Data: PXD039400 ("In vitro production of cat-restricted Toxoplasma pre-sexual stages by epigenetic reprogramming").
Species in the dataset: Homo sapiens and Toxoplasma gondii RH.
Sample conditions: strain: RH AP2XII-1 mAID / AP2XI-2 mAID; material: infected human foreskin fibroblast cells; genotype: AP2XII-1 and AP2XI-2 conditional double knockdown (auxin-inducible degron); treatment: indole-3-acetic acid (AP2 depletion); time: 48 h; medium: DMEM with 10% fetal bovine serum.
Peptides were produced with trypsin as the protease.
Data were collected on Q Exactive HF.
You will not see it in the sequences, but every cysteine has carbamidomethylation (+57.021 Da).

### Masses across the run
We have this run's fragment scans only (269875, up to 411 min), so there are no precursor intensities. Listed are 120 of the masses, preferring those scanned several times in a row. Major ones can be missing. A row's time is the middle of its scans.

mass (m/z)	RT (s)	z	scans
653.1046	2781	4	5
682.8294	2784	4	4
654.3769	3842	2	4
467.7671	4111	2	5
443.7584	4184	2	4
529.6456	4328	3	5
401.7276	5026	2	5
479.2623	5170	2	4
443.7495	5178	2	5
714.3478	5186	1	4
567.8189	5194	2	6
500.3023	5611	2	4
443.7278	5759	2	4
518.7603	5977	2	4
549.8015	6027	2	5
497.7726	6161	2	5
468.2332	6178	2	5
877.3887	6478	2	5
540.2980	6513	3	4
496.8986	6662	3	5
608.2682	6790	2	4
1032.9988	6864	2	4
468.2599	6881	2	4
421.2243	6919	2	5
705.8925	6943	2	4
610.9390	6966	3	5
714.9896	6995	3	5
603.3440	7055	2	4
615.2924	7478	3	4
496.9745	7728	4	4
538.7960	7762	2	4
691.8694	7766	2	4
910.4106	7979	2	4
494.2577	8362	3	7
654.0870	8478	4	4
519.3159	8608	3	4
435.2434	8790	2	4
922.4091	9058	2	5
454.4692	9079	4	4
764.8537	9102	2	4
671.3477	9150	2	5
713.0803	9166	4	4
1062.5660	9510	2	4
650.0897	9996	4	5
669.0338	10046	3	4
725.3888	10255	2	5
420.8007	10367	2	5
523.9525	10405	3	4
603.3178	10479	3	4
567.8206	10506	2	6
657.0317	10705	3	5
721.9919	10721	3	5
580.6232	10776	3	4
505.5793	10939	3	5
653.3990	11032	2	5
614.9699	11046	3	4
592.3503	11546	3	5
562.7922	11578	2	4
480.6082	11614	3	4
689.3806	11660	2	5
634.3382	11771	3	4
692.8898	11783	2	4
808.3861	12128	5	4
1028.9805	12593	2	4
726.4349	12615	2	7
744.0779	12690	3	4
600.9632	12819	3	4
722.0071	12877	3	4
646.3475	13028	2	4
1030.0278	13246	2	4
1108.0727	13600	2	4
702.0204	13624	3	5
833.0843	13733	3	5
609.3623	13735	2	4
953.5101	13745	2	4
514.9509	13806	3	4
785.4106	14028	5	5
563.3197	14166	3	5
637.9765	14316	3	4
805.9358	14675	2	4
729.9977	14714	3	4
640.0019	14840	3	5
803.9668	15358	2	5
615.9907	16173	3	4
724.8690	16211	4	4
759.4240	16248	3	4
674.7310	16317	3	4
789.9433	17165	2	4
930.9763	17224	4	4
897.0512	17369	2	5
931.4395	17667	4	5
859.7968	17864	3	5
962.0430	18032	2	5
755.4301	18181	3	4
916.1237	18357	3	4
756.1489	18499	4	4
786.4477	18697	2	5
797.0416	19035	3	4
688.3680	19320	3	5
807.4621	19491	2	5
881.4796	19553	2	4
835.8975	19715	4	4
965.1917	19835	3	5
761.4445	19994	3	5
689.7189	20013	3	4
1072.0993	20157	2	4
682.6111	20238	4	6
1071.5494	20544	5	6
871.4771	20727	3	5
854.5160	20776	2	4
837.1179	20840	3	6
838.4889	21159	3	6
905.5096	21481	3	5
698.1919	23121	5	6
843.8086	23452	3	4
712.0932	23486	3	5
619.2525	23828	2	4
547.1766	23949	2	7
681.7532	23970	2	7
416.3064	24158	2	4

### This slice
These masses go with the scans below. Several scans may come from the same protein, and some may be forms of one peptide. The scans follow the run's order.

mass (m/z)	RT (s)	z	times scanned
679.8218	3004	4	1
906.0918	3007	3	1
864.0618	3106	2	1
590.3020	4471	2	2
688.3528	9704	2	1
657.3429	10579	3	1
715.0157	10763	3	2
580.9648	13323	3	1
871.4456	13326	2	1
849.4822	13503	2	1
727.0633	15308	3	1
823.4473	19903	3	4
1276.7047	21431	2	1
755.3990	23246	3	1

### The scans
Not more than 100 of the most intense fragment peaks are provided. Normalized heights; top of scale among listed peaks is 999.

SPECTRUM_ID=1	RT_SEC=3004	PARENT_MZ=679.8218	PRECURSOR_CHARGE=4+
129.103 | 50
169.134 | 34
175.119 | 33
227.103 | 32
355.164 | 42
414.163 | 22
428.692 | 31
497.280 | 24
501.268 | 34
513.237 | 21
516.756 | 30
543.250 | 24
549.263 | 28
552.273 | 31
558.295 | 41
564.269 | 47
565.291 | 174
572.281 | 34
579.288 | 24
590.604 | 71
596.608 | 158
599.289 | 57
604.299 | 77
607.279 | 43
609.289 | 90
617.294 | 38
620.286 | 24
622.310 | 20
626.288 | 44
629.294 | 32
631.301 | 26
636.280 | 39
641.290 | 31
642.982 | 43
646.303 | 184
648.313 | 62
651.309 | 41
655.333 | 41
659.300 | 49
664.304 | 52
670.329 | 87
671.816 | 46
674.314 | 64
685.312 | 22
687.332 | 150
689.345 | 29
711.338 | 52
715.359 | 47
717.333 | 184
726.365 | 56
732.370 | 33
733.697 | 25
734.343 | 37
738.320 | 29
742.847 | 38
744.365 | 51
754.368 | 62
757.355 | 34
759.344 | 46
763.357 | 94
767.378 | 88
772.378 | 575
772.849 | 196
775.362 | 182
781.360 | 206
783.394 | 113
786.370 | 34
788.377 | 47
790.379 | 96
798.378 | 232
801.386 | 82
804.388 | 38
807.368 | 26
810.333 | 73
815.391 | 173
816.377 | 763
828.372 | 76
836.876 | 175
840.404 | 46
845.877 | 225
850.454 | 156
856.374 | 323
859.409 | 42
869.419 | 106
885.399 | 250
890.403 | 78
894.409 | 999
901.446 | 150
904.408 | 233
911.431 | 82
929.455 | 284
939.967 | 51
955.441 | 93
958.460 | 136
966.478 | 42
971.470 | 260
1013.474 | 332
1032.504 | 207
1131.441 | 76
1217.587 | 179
Candidate sequences:
- KAETAGEEIPEQSEGQKEENLEDR (confidence 99%)
From: MIF4G-like type 2 domain-containing protein (TGRH88_063360, A0A7J6JV39, Toxoplasma gondii)
Assignments:
- y1, 175.119
- y5, 646.303
- y6, 775.362
- y7, 904.408
- y8, 1032.504
- y8 2+, 516.756
- y10, 1217.587
- y10 2+, 609.289
- y12 2+, 717.333
- y13 2+, 781.360
- y14 2+, 845.877
- y15 2+, 894.409
- y15 3+, 596.608
- b5, 501.268
- b6, 558.295
- b7, 687.332
- b8, 816.377
- b9, 929.455
- b18 2+, 971.470
- y5-NH3, 629.294
- y6-H2O, 757.355
- y13-NH3 2+, 772.849
- y14-H2O 2+, 836.876
- y15-H2O 2+, 885.399
- b8-H2O, 798.378
- b9-H2O, 911.431
- a8, 788.377
- PE internal, 227.103
- PEQ internal, 355.164

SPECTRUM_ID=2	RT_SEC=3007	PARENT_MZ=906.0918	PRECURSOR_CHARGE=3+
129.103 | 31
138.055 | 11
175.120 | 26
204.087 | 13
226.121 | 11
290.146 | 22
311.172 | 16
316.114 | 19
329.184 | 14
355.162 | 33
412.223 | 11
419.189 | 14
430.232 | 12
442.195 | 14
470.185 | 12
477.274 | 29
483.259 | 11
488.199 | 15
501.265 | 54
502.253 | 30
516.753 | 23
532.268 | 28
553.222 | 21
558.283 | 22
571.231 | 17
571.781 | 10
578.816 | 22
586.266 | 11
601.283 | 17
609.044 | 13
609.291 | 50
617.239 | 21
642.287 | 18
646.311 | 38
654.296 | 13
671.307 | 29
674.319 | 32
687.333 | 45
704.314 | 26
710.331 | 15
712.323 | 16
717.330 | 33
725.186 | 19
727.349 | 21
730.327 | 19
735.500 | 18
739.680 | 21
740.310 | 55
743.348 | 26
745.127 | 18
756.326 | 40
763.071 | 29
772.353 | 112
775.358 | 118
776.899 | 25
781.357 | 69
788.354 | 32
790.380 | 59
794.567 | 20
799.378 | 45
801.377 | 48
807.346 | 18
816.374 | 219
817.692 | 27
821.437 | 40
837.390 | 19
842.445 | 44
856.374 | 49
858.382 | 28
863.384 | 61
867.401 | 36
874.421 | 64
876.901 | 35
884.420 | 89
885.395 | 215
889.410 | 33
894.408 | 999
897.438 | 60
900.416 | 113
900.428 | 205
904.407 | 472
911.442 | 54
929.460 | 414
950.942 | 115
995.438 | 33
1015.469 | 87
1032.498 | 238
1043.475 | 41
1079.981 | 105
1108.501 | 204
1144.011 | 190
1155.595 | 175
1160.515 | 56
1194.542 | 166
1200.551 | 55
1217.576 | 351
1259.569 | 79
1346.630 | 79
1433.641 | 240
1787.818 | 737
Same neutral mass as scan 1, at another charge and at about the same time. The peaks in common include scan 1's y7, y8, y8 2+, y10, y10 2+, y12 2+, y13 2+ and y15 2+.
Candidate sequences:
- KAETAGEEIPEQSEGQKEENLEDR (confidence 99%)
From: MIF4G-like type 2 domain-containing protein (TGRH88_063360, A0A7J6JV39, Toxoplasma gondii)
Assignments:
- y1, 175.120
- y2, 290.146
- y3, 419.189
- y4, 532.268
- y5, 646.311
- y6, 775.358
- y7, 904.407
- y8, 1032.498
- y8 2+, 516.753
- y10, 1217.576
- y10 2+, 609.291
- y11, 1346.630
- y12, 1433.641
- y12 2+, 717.330
- y13 2+, 781.357
- y15, 1787.818
- y15 2+, 894.408
- y16 2+, 950.942
- y17 2+, 1015.469
- y18 2+, 1079.981
- y19 2+, 1108.501
- y20 2+, 1144.011
- y21 2+, 1194.542
- b3, 329.184
- b4, 430.232
- b5, 501.265
- b6, 558.283
- b7, 687.333
- b8, 816.374
- b9, 929.460
- y9-H2O 2+, 571.781
- y10-NH3, 1200.551
- y13-H2O 2+, 772.353
- y15-H2O 2+, 885.395
- b3-H2O, 311.172
- b4-H2O, 412.223
- b5-H2O, 483.259
- b9-H2O, 911.442
- p-NH3 3+, 900.416
- GEE internal, 316.114
- PEQ internal, 355.162
- PEQS internal, 442.195

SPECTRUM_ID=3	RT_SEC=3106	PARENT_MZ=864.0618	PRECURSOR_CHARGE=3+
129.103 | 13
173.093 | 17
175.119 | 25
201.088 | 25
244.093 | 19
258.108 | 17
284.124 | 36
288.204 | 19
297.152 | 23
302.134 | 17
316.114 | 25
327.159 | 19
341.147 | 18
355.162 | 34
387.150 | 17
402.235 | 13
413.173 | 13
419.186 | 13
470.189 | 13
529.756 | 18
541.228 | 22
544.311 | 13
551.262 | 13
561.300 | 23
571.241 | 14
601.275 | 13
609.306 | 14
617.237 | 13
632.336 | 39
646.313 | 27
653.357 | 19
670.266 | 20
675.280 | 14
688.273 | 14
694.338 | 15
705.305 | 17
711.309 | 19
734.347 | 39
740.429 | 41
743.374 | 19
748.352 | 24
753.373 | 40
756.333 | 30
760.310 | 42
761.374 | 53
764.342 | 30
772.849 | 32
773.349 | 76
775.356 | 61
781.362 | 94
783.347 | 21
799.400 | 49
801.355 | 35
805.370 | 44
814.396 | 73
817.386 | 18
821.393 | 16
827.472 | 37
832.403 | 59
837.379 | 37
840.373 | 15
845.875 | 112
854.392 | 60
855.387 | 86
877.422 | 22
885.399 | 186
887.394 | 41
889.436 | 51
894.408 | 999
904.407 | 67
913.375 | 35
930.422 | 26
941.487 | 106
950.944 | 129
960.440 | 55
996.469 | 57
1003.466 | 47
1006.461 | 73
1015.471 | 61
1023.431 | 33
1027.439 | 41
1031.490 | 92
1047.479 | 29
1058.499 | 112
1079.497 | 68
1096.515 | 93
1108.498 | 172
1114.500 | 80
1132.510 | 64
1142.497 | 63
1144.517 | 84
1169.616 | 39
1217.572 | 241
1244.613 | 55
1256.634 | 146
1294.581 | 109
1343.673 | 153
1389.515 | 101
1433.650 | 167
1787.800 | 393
Candidate sequences:
- AETAGEEIPEQSEGQKEENLEDR at M+2 (confidence 99%)
From: MIF4G-like type 2 domain-containing protein (TGRH88_063360, A0A7J6JV39, Toxoplasma gondii)
Assignments:
- y1, 175.119
- y3, 419.186
- y5, 646.313
- y6, 775.356
- y7, 904.407
- y10, 1217.572
- y12, 1433.650
- y13 2+, 781.362
- y14 2+, 845.875
- y15, 1787.800
- y15 2+, 894.408
- y16 2+, 950.944
- y17 2+, 1015.471
- y19 2+, 1108.498
- b2, 201.088
- b3, 302.134
- b7, 688.273
- b8, 801.355
- b10, 1027.439
- y13-NH3 2+, 772.849
- y14-NH3 2+, 837.379
- y15-H2O 2+, 885.399
- y17-H2O 2+, 1006.461
- b3-H2O, 284.124
- b4-H2O, 355.162
- b6-H2O, 541.228
- b7-H2O, 670.266
- b8-H2O, 783.347
- a2, 173.093
- p 2+, 1294.581
- EN internal, 244.093
- EQ internal, 258.108
- GEE internal, 316.114
- AGEE internal, 387.150
- y13-NH3 2+ isotope, 773.349

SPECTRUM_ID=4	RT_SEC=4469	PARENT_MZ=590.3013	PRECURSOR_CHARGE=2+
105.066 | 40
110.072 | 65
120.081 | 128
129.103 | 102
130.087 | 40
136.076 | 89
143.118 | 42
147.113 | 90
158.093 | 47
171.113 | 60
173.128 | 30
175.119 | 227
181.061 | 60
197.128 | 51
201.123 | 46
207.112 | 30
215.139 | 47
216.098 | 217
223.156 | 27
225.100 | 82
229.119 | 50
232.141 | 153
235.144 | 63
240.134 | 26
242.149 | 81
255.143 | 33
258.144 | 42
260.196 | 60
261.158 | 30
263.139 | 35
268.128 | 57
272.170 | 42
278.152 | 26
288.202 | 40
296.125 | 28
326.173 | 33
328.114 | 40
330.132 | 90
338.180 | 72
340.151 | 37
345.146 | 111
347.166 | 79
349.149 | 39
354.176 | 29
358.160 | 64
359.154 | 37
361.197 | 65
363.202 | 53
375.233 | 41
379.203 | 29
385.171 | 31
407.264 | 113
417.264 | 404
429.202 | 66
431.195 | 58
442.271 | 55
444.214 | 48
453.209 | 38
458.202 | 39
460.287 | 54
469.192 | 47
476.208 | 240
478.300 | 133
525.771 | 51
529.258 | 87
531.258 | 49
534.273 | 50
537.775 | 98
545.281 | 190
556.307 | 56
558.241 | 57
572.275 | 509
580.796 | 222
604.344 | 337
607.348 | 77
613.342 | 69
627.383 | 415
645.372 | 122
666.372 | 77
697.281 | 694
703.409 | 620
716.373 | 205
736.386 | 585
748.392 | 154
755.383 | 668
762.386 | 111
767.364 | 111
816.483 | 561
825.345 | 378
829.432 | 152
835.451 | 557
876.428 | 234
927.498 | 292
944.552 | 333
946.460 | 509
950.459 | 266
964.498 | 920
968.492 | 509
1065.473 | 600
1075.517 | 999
Candidate sequences:
- SQEVEEAFLK (confidence 99%)
From: MIF4G-like type 2 domain-containing protein (TGRH88_063360, A0A7J6JV39, Toxoplasma gondii)
Assignments:
- y1, 147.113
- y2, 260.196
- y3, 407.264
- y4, 478.300
- y5, 607.348
- y6, 736.386
- y7, 835.451
- y8, 964.498
- b2, 216.098
- b3, 345.146
- b4, 444.214
- y1-H2O, 129.103
- y1-NH3, 130.087
- y9-NH3, 1075.517
- y9-H2O 2+, 537.775
- b3-NH3, 328.114
- EEA internal, 330.132
- EVE-H2O internal, 340.151
- EVE internal, 358.160
- immonium F, 120.081

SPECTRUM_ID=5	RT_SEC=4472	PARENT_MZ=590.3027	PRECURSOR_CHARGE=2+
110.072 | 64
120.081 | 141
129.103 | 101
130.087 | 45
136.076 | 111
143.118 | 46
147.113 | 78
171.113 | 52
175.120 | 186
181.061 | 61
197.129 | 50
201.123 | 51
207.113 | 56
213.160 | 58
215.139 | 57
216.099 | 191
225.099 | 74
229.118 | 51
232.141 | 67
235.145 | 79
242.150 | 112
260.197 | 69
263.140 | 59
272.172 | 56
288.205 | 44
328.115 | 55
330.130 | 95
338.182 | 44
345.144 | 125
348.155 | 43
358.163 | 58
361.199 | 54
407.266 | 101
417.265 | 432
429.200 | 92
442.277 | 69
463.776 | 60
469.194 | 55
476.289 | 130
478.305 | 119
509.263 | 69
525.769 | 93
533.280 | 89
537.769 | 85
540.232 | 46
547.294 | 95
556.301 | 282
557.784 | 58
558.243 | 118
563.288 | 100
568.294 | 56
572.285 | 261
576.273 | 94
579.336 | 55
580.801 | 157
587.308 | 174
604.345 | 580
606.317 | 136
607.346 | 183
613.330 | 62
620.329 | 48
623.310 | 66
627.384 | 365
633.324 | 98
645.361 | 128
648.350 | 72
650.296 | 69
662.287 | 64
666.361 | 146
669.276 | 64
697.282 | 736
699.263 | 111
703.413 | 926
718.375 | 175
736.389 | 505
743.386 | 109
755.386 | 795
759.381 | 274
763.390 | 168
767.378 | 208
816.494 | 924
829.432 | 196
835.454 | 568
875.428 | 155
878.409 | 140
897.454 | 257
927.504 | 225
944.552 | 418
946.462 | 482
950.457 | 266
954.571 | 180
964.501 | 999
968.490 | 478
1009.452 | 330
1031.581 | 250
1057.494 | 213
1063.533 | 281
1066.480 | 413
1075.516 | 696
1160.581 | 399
Same precursor as scan 4 and at about the same time. Shared peaks include that scan's y1, y2, y3, y4, y5, y6, y7 and y8.
Candidate sequences:
- SQEVEEAFLK (confidence 99%)
From: MIF4G-like type 2 domain-containing protein (TGRH88_063360, A0A7J6JV39, Toxoplasma gondii)
Assignments:
- y1, 147.113
- y2, 260.197
- y3, 407.266
- y4, 478.305
- y5, 607.346
- y6, 736.389
- y7, 835.454
- y8, 964.501
- b2, 216.099
- b3, 345.144
- y1-H2O, 129.103
- y1-NH3, 130.087
- y6-H2O, 718.375
- b3-NH3, 328.115
- EEA internal, 330.130
- EAF internal, 348.155
- EVE internal, 358.163
- VEEA internal, 429.200
- immonium F, 120.081

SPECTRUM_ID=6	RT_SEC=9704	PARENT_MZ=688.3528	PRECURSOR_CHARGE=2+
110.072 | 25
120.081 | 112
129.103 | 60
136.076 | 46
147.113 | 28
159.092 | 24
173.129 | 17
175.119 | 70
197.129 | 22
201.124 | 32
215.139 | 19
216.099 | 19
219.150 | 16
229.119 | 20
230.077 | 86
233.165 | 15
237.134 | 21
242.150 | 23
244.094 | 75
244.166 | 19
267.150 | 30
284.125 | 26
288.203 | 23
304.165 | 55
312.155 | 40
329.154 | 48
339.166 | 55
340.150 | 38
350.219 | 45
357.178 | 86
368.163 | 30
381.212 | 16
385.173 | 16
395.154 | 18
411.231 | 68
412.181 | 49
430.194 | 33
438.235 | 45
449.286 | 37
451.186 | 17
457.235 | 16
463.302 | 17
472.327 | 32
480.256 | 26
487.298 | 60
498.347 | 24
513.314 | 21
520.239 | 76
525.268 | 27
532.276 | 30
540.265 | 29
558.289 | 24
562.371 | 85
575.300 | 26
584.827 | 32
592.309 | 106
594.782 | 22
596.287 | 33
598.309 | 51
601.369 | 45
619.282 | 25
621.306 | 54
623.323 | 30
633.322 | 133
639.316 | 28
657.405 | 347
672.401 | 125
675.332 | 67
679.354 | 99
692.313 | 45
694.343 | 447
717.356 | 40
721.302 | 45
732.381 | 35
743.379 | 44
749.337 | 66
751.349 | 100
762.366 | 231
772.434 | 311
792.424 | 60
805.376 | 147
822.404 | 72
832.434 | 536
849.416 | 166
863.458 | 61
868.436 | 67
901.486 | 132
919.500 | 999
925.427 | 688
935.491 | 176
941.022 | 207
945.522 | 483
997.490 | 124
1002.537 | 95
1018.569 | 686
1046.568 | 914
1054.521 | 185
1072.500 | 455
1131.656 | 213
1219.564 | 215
Candidate sequences:
- DNVTLCAEALLR at M+1 (confidence 90%)
From: MIF4G-like type 2 domain-containing protein (TGRH88_063360, A0A7J6JV39, Toxoplasma gondii)
Assignments:
- y1, 175.119
- y2, 288.203
- y4, 472.327
- y5, 601.369
- y6, 672.401
- y7, 832.434
- y8, 945.522
- y9, 1046.568
- b2, 230.077
- b4, 430.194
- b4-H2O, 412.181
- b5-H2O, 525.268

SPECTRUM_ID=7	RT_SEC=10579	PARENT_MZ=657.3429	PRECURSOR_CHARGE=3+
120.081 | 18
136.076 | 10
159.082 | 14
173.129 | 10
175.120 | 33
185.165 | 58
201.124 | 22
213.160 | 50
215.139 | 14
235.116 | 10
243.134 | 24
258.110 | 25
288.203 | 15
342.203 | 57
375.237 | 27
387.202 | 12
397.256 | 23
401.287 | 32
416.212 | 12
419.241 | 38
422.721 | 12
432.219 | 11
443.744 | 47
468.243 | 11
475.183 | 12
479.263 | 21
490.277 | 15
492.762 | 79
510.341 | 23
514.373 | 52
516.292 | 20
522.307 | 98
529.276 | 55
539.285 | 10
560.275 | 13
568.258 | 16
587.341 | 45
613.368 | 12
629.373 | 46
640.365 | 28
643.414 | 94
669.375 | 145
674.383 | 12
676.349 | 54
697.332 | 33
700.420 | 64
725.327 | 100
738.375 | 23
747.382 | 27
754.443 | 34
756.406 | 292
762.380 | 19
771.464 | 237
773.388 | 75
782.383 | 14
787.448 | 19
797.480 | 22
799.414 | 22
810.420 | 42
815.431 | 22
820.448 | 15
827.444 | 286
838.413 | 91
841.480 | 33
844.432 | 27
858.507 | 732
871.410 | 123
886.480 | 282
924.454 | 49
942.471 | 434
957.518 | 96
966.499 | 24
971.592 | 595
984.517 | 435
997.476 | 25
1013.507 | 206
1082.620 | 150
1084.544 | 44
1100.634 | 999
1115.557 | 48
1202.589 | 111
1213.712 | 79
Candidate sequences:
- LPHAPLAADAADASFFVTR (confidence 99%)
From: MIF4G-like type 2 domain-containing protein (TGRH88_063360, A0A7J6JV39, Toxoplasma gondii)
Assignments:
- y1, 175.120
- y3, 375.237
- y4, 522.307
- y5, 669.375
- y6, 756.406
- y7, 827.444
- y8, 942.471
- y9, 1013.507
- y10, 1084.544
- b4, 419.241
- b5, 516.292
- b6, 629.373
- b7, 700.420
- b9, 886.480
- b9 2+, 443.744
- b10, 957.518
- b10 2+, 479.263
- y7-NH3, 810.420
- y8-H2O, 924.454
- AAD internal, 258.110
- PLAADA internal, 539.285
- immonium F, 120.081
Probably mixed in: VLELSQEILIR, charge 2, m/z 656.90; its peaks: b2 213.160, y2 288.203, b3 342.203, y3 401.287, y4 514.373, y5 643.414, y7 858.507, y8 971.592, y9 1100.634, y10 1213.712

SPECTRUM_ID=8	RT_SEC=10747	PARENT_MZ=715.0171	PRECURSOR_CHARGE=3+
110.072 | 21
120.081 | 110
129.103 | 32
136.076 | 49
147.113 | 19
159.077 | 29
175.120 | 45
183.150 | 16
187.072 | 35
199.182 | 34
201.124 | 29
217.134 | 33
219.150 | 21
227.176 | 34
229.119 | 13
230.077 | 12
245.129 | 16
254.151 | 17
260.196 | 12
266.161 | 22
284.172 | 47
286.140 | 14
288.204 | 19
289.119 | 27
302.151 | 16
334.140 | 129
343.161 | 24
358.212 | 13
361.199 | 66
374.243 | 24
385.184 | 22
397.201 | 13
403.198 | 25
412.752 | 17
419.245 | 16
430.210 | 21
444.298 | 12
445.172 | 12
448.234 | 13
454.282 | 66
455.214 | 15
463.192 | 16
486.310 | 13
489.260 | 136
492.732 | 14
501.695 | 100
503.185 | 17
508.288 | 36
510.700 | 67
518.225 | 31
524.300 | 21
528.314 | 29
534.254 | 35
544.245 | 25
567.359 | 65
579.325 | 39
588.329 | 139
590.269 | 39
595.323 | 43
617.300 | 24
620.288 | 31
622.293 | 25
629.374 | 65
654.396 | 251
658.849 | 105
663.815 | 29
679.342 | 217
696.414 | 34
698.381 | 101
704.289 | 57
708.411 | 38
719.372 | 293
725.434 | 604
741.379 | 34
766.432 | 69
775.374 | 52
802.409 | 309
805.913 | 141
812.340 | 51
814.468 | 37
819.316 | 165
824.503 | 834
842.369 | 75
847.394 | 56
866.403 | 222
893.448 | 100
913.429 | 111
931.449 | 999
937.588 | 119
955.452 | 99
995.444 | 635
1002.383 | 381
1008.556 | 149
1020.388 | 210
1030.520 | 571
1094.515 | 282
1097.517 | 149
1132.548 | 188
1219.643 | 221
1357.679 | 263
Candidate sequences:
- DAPFGTDGEDNSIVASLGLHK (confidence 98%)
From: MIF4G-like type 2 domain-containing protein (TGRH88_063360, A0A7J6JV39, Toxoplasma gondii)
Assignments:
- y1, 147.113
- y2, 284.172
- y4, 454.282
- y5, 567.359
- y6, 654.396
- y7, 725.434
- y8, 824.503
- y8 2+, 412.752
- y9, 937.588
- b2, 187.072
- b7, 704.289
- y1-H2O, 129.103
- y2-H2O, 266.161
- y7-NH3, 708.411
- a2, 159.077
- PFG internal, 302.151
- PFGT internal, 403.198
- PFGTD internal, 518.225
- immonium H, 110.072
- immonium F, 120.081
Probably mixed in: DAFVEM[+15.9949]MVQWR, charge 2, m/z 714.33; its peaks: y1 175.120, b3 334.140, y2 361.199, y3 489.260, y4 588.329, y5 719.372, y6 866.403, y7 995.444, y8 1094.515

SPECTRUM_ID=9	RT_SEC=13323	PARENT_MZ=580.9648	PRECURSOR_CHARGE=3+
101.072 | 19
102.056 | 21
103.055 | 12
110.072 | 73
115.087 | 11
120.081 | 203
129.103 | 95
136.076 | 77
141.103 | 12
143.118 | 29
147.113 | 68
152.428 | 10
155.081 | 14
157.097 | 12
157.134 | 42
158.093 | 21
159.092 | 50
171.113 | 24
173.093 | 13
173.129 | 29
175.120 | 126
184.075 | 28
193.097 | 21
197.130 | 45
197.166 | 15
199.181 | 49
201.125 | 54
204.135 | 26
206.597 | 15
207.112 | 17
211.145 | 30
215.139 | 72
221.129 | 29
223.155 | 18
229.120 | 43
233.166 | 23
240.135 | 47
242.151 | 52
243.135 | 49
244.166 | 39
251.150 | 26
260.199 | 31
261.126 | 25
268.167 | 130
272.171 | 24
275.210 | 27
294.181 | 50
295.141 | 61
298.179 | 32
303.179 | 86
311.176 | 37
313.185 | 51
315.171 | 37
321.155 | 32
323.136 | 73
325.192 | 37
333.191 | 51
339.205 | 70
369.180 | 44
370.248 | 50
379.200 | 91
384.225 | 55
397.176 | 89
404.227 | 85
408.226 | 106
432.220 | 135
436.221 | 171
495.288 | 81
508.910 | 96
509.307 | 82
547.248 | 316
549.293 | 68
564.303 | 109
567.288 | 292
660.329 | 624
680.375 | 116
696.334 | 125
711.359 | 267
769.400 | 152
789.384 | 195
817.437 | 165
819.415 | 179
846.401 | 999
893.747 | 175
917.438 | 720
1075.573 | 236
Candidate sequences:
- EPGGLLGSLAGELDEQR (confidence 99%)
From: MIF4G-like type 2 domain-containing protein (TGRH88_063360, A0A7J6JV39, Toxoplasma gondii)
Assignments:
- y1, 175.120
- y2, 303.179
- y3, 432.220
- y4, 547.248
- y5, 660.329
- y6, 789.384
- y7, 846.401
- y8, 917.438
- b8, 711.359
- y1-NH3, 158.093
- b4-H2O, 323.136
- b5-H2O, 436.221
- b6-H2O, 549.293
- a1, 102.056
- GL-CO internal, 143.118
- PG internal, 155.081
- GL internal, 171.113
- SL-CO internal, 173.129
- SL internal, 201.125
- EL-CO internal, 215.139
- LD internal, 229.120
- LAG internal, 242.151
- EL internal, 243.135
- immonium Q, 101.072

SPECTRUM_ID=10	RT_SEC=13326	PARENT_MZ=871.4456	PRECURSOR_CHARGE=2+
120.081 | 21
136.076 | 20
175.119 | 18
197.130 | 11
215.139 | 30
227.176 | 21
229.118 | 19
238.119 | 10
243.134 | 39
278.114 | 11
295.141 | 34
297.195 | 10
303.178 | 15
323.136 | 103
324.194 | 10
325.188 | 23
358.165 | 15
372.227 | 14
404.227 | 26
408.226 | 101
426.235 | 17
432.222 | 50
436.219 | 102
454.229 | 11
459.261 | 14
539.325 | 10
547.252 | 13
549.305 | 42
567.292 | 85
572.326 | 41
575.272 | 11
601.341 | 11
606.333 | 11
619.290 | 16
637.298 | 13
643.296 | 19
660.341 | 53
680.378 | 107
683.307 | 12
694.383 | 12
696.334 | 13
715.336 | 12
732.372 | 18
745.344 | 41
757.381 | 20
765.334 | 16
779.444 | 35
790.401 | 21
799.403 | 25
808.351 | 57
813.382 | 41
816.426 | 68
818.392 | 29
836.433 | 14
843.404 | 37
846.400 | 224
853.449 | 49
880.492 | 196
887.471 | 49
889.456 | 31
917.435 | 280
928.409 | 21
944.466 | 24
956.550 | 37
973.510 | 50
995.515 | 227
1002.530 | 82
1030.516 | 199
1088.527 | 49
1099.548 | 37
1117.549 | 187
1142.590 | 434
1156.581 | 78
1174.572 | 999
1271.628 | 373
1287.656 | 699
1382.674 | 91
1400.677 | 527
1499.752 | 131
Candidate sequences:
- EPGGLLGSLAGELDEQR at M+1 (confidence 99%)
From: MIF4G-like type 2 domain-containing protein (TGRH88_063360, A0A7J6JV39, Toxoplasma gondii)
Assignments:
- y1, 175.119
- y2, 303.178
- y3, 432.222
- y4, 547.252
- y5, 660.341
- y7, 846.400
- y8, 917.435
- y9, 1030.516
- y10, 1117.549
- y11, 1174.572
- y12, 1287.656
- b5, 454.229
- y10-H2O, 1099.548
- b4-H2O, 323.136
- b5-H2O, 436.219
- b6-H2O, 549.305
- b7-H2O, 606.333
- a5, 426.235
- EL-CO internal, 215.139
- LL internal, 227.176
- LD internal, 229.118
- EL internal, 243.134
- PGGL internal, 325.188
- ELD internal, 358.165

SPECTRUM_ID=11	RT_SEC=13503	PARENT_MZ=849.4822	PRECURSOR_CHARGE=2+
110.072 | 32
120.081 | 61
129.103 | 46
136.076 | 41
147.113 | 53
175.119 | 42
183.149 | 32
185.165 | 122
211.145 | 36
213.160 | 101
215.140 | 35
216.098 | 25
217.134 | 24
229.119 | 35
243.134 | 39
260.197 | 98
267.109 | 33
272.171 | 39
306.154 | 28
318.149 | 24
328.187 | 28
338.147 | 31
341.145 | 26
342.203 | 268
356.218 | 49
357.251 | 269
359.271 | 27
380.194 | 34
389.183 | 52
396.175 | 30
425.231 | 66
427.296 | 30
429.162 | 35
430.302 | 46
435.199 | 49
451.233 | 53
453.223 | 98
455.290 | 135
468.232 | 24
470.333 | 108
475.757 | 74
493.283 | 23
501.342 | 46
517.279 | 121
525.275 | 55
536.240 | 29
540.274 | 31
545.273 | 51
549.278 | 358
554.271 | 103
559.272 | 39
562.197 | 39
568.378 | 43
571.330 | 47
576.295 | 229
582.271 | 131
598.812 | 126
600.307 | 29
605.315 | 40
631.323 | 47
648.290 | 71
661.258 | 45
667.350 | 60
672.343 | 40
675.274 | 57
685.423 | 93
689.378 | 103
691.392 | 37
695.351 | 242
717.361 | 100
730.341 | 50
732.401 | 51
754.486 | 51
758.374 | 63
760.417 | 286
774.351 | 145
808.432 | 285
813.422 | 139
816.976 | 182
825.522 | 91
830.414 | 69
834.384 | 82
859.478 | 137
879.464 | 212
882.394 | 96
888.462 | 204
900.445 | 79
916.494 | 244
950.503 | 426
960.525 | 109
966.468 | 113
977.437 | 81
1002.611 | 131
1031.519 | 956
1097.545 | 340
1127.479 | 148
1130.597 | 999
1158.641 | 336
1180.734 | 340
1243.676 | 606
Candidate sequences:
- LVELLVDCASQLPLK (confidence 99%)
From: MIF4G-like type 2 domain-containing protein (TGRH88_063360, A0A7J6JV39, Toxoplasma gondii)
Assignments:
- y1, 147.113
- y2, 260.197
- y3, 357.251
- y4, 470.333
- y6, 685.423
- y8, 916.494
- y9, 1031.519
- y10, 1130.597
- y11, 1243.676
- b2, 213.160
- b3, 342.203
- b4, 455.290
- b5, 568.378
- y1-H2O, 129.103
- a2, 185.165
- LVD internal, 328.187
- ELL internal, 356.218
Probably mixed in: FPAHELIAAM[+15.9949]VAAVLK, charge 2, m/z 848.98; its peaks: y4 430.302, b4 453.223, y5 501.342, b5 582.271, b6 695.351, b7 808.432, y10 1002.611, b10 1097.545

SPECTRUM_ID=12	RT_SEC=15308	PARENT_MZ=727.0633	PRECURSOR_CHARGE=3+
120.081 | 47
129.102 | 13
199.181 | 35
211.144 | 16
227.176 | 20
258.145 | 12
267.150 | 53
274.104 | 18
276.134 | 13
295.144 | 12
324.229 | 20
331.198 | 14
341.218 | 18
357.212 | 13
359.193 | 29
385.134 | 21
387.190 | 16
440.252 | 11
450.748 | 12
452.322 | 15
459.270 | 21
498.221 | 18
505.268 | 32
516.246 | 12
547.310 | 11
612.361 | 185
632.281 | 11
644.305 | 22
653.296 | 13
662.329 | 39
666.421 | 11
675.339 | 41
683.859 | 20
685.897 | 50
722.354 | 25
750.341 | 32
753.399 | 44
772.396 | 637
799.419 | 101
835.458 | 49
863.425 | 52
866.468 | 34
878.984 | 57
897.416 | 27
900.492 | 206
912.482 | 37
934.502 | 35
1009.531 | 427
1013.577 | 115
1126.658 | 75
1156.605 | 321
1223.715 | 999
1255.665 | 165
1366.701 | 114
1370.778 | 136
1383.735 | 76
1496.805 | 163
Candidate sequences:
- FFQSADLFPLLKPSEAAAAR (confidence 90%)
From: MIF4G-like type 2 domain-containing protein (TGRH88_063360, A0A7J6JV39, Toxoplasma gondii)
Assignments:
- y5, 459.270
- y7, 675.339
- y8, 772.396
- y9, 900.492
- y9 2+, 450.748
- y10, 1013.577
- y11, 1126.658
- y12, 1223.715
- y12 2+, 612.361
- y13, 1370.778
- y13 2+, 685.897
- y16 2+, 835.458
- y17 2+, 878.984
- b2, 295.144
- y18-NH3 2+, 934.502
- a2, 267.150
- LL-CO internal, 199.181
- PL internal, 211.144
- LL internal, 227.176
- SAD internal, 274.104
- FQ internal, 276.134
- PLL internal, 324.229
- SADL internal, 387.190
- PLLK internal, 452.322
- immonium F, 120.081

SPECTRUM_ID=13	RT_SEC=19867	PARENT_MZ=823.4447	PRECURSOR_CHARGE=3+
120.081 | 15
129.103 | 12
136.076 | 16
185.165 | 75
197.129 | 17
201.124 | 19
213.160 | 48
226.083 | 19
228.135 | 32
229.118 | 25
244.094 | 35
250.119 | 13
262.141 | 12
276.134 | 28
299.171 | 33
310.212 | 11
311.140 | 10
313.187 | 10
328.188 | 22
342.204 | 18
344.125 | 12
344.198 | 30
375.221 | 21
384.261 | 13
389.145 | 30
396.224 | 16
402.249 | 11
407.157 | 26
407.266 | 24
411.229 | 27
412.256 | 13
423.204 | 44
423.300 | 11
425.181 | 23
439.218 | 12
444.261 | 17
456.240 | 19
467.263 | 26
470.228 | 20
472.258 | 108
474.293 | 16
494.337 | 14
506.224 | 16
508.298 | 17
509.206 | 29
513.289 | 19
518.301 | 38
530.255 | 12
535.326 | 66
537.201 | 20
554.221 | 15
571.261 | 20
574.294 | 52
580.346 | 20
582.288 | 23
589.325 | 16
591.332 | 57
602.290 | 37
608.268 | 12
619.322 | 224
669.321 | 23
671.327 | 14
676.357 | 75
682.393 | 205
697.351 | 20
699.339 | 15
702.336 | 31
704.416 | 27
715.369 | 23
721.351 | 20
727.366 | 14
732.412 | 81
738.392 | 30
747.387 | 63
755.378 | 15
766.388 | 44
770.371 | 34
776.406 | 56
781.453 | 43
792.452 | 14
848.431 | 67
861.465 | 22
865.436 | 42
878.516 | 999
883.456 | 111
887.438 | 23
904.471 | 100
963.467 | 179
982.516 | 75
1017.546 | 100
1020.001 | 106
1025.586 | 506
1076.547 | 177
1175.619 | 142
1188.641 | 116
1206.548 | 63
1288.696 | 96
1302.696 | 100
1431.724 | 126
Candidate sequences:
- TLTHSERLVENYFPVFQFLK (confidence 90%)
From: MIF4G-like type 2 domain-containing protein (TGRH88_063360, A0A7J6JV39, Toxoplasma gondii)
Assignments:
- y3, 407.266
- y4, 535.326
- y5, 682.393
- y6, 781.453
- y7, 878.516
- y8, 1025.586
- y8 2+, 513.289
- y9, 1188.641
- y10, 1302.696
- y11, 1431.724
- b6, 669.321
- y1-H2O, 129.103
- y4-NH3, 518.301
- y19-NH3 2+, 1175.619
- b2-H2O, 197.129
- LV-CO internal, 185.165
- VE-CO internal, 201.124
- LV internal, 213.160
- EN-H2O internal, 226.083
- VE internal, 229.118
- EN internal, 244.094
- FQ internal, 276.134
- YF internal, 311.140
- LVE internal, 342.204
- FPV internal, 344.198
- ENY-H2O internal, 389.145
- ENY internal, 407.157
- FQF internal, 423.204
- NYF internal, 425.181
- PVFQ internal, 472.258
- VENY internal, 506.224
- PVFQF internal, 619.322
- PVFQFL internal, 732.412
- immonium F, 120.081
- immonium Y, 136.076
Probably mixed in: GVAALTSDPAVQAIVLDTASDVLDK, charge 3, m/z 823.78; its peaks: b3 228.135, y2 262.141, b4 299.171, y3 375.221, b5 412.256, y4 474.293, y6 676.357, b8 715.369, y7 747.387, b10 883.456, y9 963.467, b11 982.516, y10 1076.547, y12 1288.696

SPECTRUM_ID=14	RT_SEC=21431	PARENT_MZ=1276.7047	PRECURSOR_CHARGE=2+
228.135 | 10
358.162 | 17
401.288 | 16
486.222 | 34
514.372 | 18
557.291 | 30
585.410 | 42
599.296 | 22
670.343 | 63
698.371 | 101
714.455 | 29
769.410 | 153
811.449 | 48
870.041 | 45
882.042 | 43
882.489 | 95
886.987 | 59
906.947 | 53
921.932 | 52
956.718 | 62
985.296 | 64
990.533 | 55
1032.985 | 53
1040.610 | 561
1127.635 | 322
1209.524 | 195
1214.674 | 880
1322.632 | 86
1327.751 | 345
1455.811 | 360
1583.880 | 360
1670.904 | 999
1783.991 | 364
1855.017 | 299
Candidate sequences:
- GAVEEVLALSQQISSPASAEALLLR (confidence 99%)
From: MIF4G-like type 2 domain-containing protein (TGRH88_063360, A0A7J6JV39, Toxoplasma gondii)
Assignments:
- y3, 401.288
- y4, 514.372
- y5, 585.410
- y6, 714.455
- y10, 1040.610
- y11, 1127.635
- y12, 1214.674
- y13, 1327.751
- y14, 1455.811
- y15, 1583.880
- y16, 1670.904
- y17, 1783.991
- y18, 1855.017
- b3, 228.135
- b5, 486.222
- b7, 698.371
- b8, 769.410
- b9, 882.489
- VEE internal, 358.162

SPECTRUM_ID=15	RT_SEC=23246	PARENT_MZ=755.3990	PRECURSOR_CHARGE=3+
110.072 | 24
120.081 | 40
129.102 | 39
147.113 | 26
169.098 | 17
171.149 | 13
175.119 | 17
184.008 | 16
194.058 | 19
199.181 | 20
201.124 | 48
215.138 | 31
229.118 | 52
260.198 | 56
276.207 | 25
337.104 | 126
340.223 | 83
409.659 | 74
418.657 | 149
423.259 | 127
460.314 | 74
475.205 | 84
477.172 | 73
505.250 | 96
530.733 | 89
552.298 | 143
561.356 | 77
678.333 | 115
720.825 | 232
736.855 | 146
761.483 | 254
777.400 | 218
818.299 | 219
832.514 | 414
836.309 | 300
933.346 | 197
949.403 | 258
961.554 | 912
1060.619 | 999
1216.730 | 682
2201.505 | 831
Candidate sequences:
- ACQM[+15.9949]QNSLVGVVEASLTSLLK (confidence 90%)
From: MIF4G-like type 2 domain-containing protein (TGRH88_063360, A0A7J6JV39, Toxoplasma gondii)
Assignments:
- y1, 147.113
- y2, 260.198
- y4, 460.314
- y5, 561.356
- y7, 761.483
- y8, 832.514
- y9, 961.554
- y10, 1060.619
- y12, 1216.730
- b7, 836.309
- b8, 949.403
- y1-H2O, 129.102
- b7-H2O, 818.299
- SL internal, 201.124
- LT internal, 215.138
- VE internal, 229.118

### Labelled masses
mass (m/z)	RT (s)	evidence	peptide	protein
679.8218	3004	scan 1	KAETAGEEIPEQSEGQKEENLEDR	MIF4G-like type 2 domain-containing protein (A0A7J6JV39)
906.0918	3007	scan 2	KAETAGEEIPEQSEGQKEENLEDR	MIF4G-like type 2 domain-containing protein (A0A7J6JV39)
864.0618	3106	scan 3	AETAGEEIPEQSEGQKEENLEDR at M+2	MIF4G-like type 2 domain-containing protein (A0A7J6JV39)
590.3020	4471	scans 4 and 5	SQEVEEAFLK	MIF4G-like type 2 domain-containing protein (A0A7J6JV39)
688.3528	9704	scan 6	DNVTLCAEALLR at M+1	MIF4G-like type 2 domain-containing protein (A0A7J6JV39)
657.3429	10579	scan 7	LPHAPLAADAADASFFVTR	MIF4G-like type 2 domain-containing protein (A0A7J6JV39)
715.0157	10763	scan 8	DAPFGTDGEDNSIVASLGLHK	MIF4G-like type 2 domain-containing protein (A0A7J6JV39)
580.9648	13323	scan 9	EPGGLLGSLAGELDEQR	MIF4G-like type 2 domain-containing protein (A0A7J6JV39)
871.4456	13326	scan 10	EPGGLLGSLAGELDEQR at M+1	MIF4G-like type 2 domain-containing protein (A0A7J6JV39)
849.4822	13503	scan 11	LVELLVDCASQLPLK	MIF4G-like type 2 domain-containing protein (A0A7J6JV39)
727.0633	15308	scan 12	FFQSADLFPLLKPSEAAAAR	MIF4G-like type 2 domain-containing protein (A0A7J6JV39)
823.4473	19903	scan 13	TLTHSERLVENYFPVFQFLK	MIF4G-like type 2 domain-containing protein (A0A7J6JV39)
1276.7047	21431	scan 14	GAVEEVLALSQQISSPASAEALLLR	MIF4G-like type 2 domain-containing protein (A0A7J6JV39)
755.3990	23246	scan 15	ACQM[+15.9949]QNSLVGVVEASLTSLLK	MIF4G-like type 2 domain-containing protein (A0A7J6JV39)

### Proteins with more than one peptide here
- Scans 1, 2, 3, 4, 5, 6, 7, 8, 9, 10, 11, 12, 13, 14 and 15: 12 peptides of MIF4G-like type 2 domain-containing protein (TGRH88_063360, A0A7J6JV39, Toxoplasma gondii). These scans cover residues 226-264, 373-397, 405-425, 451-470, 532-543, 566-584, 589-609, 920-939, 990-999 and 1179-1195 of its 1208 residues.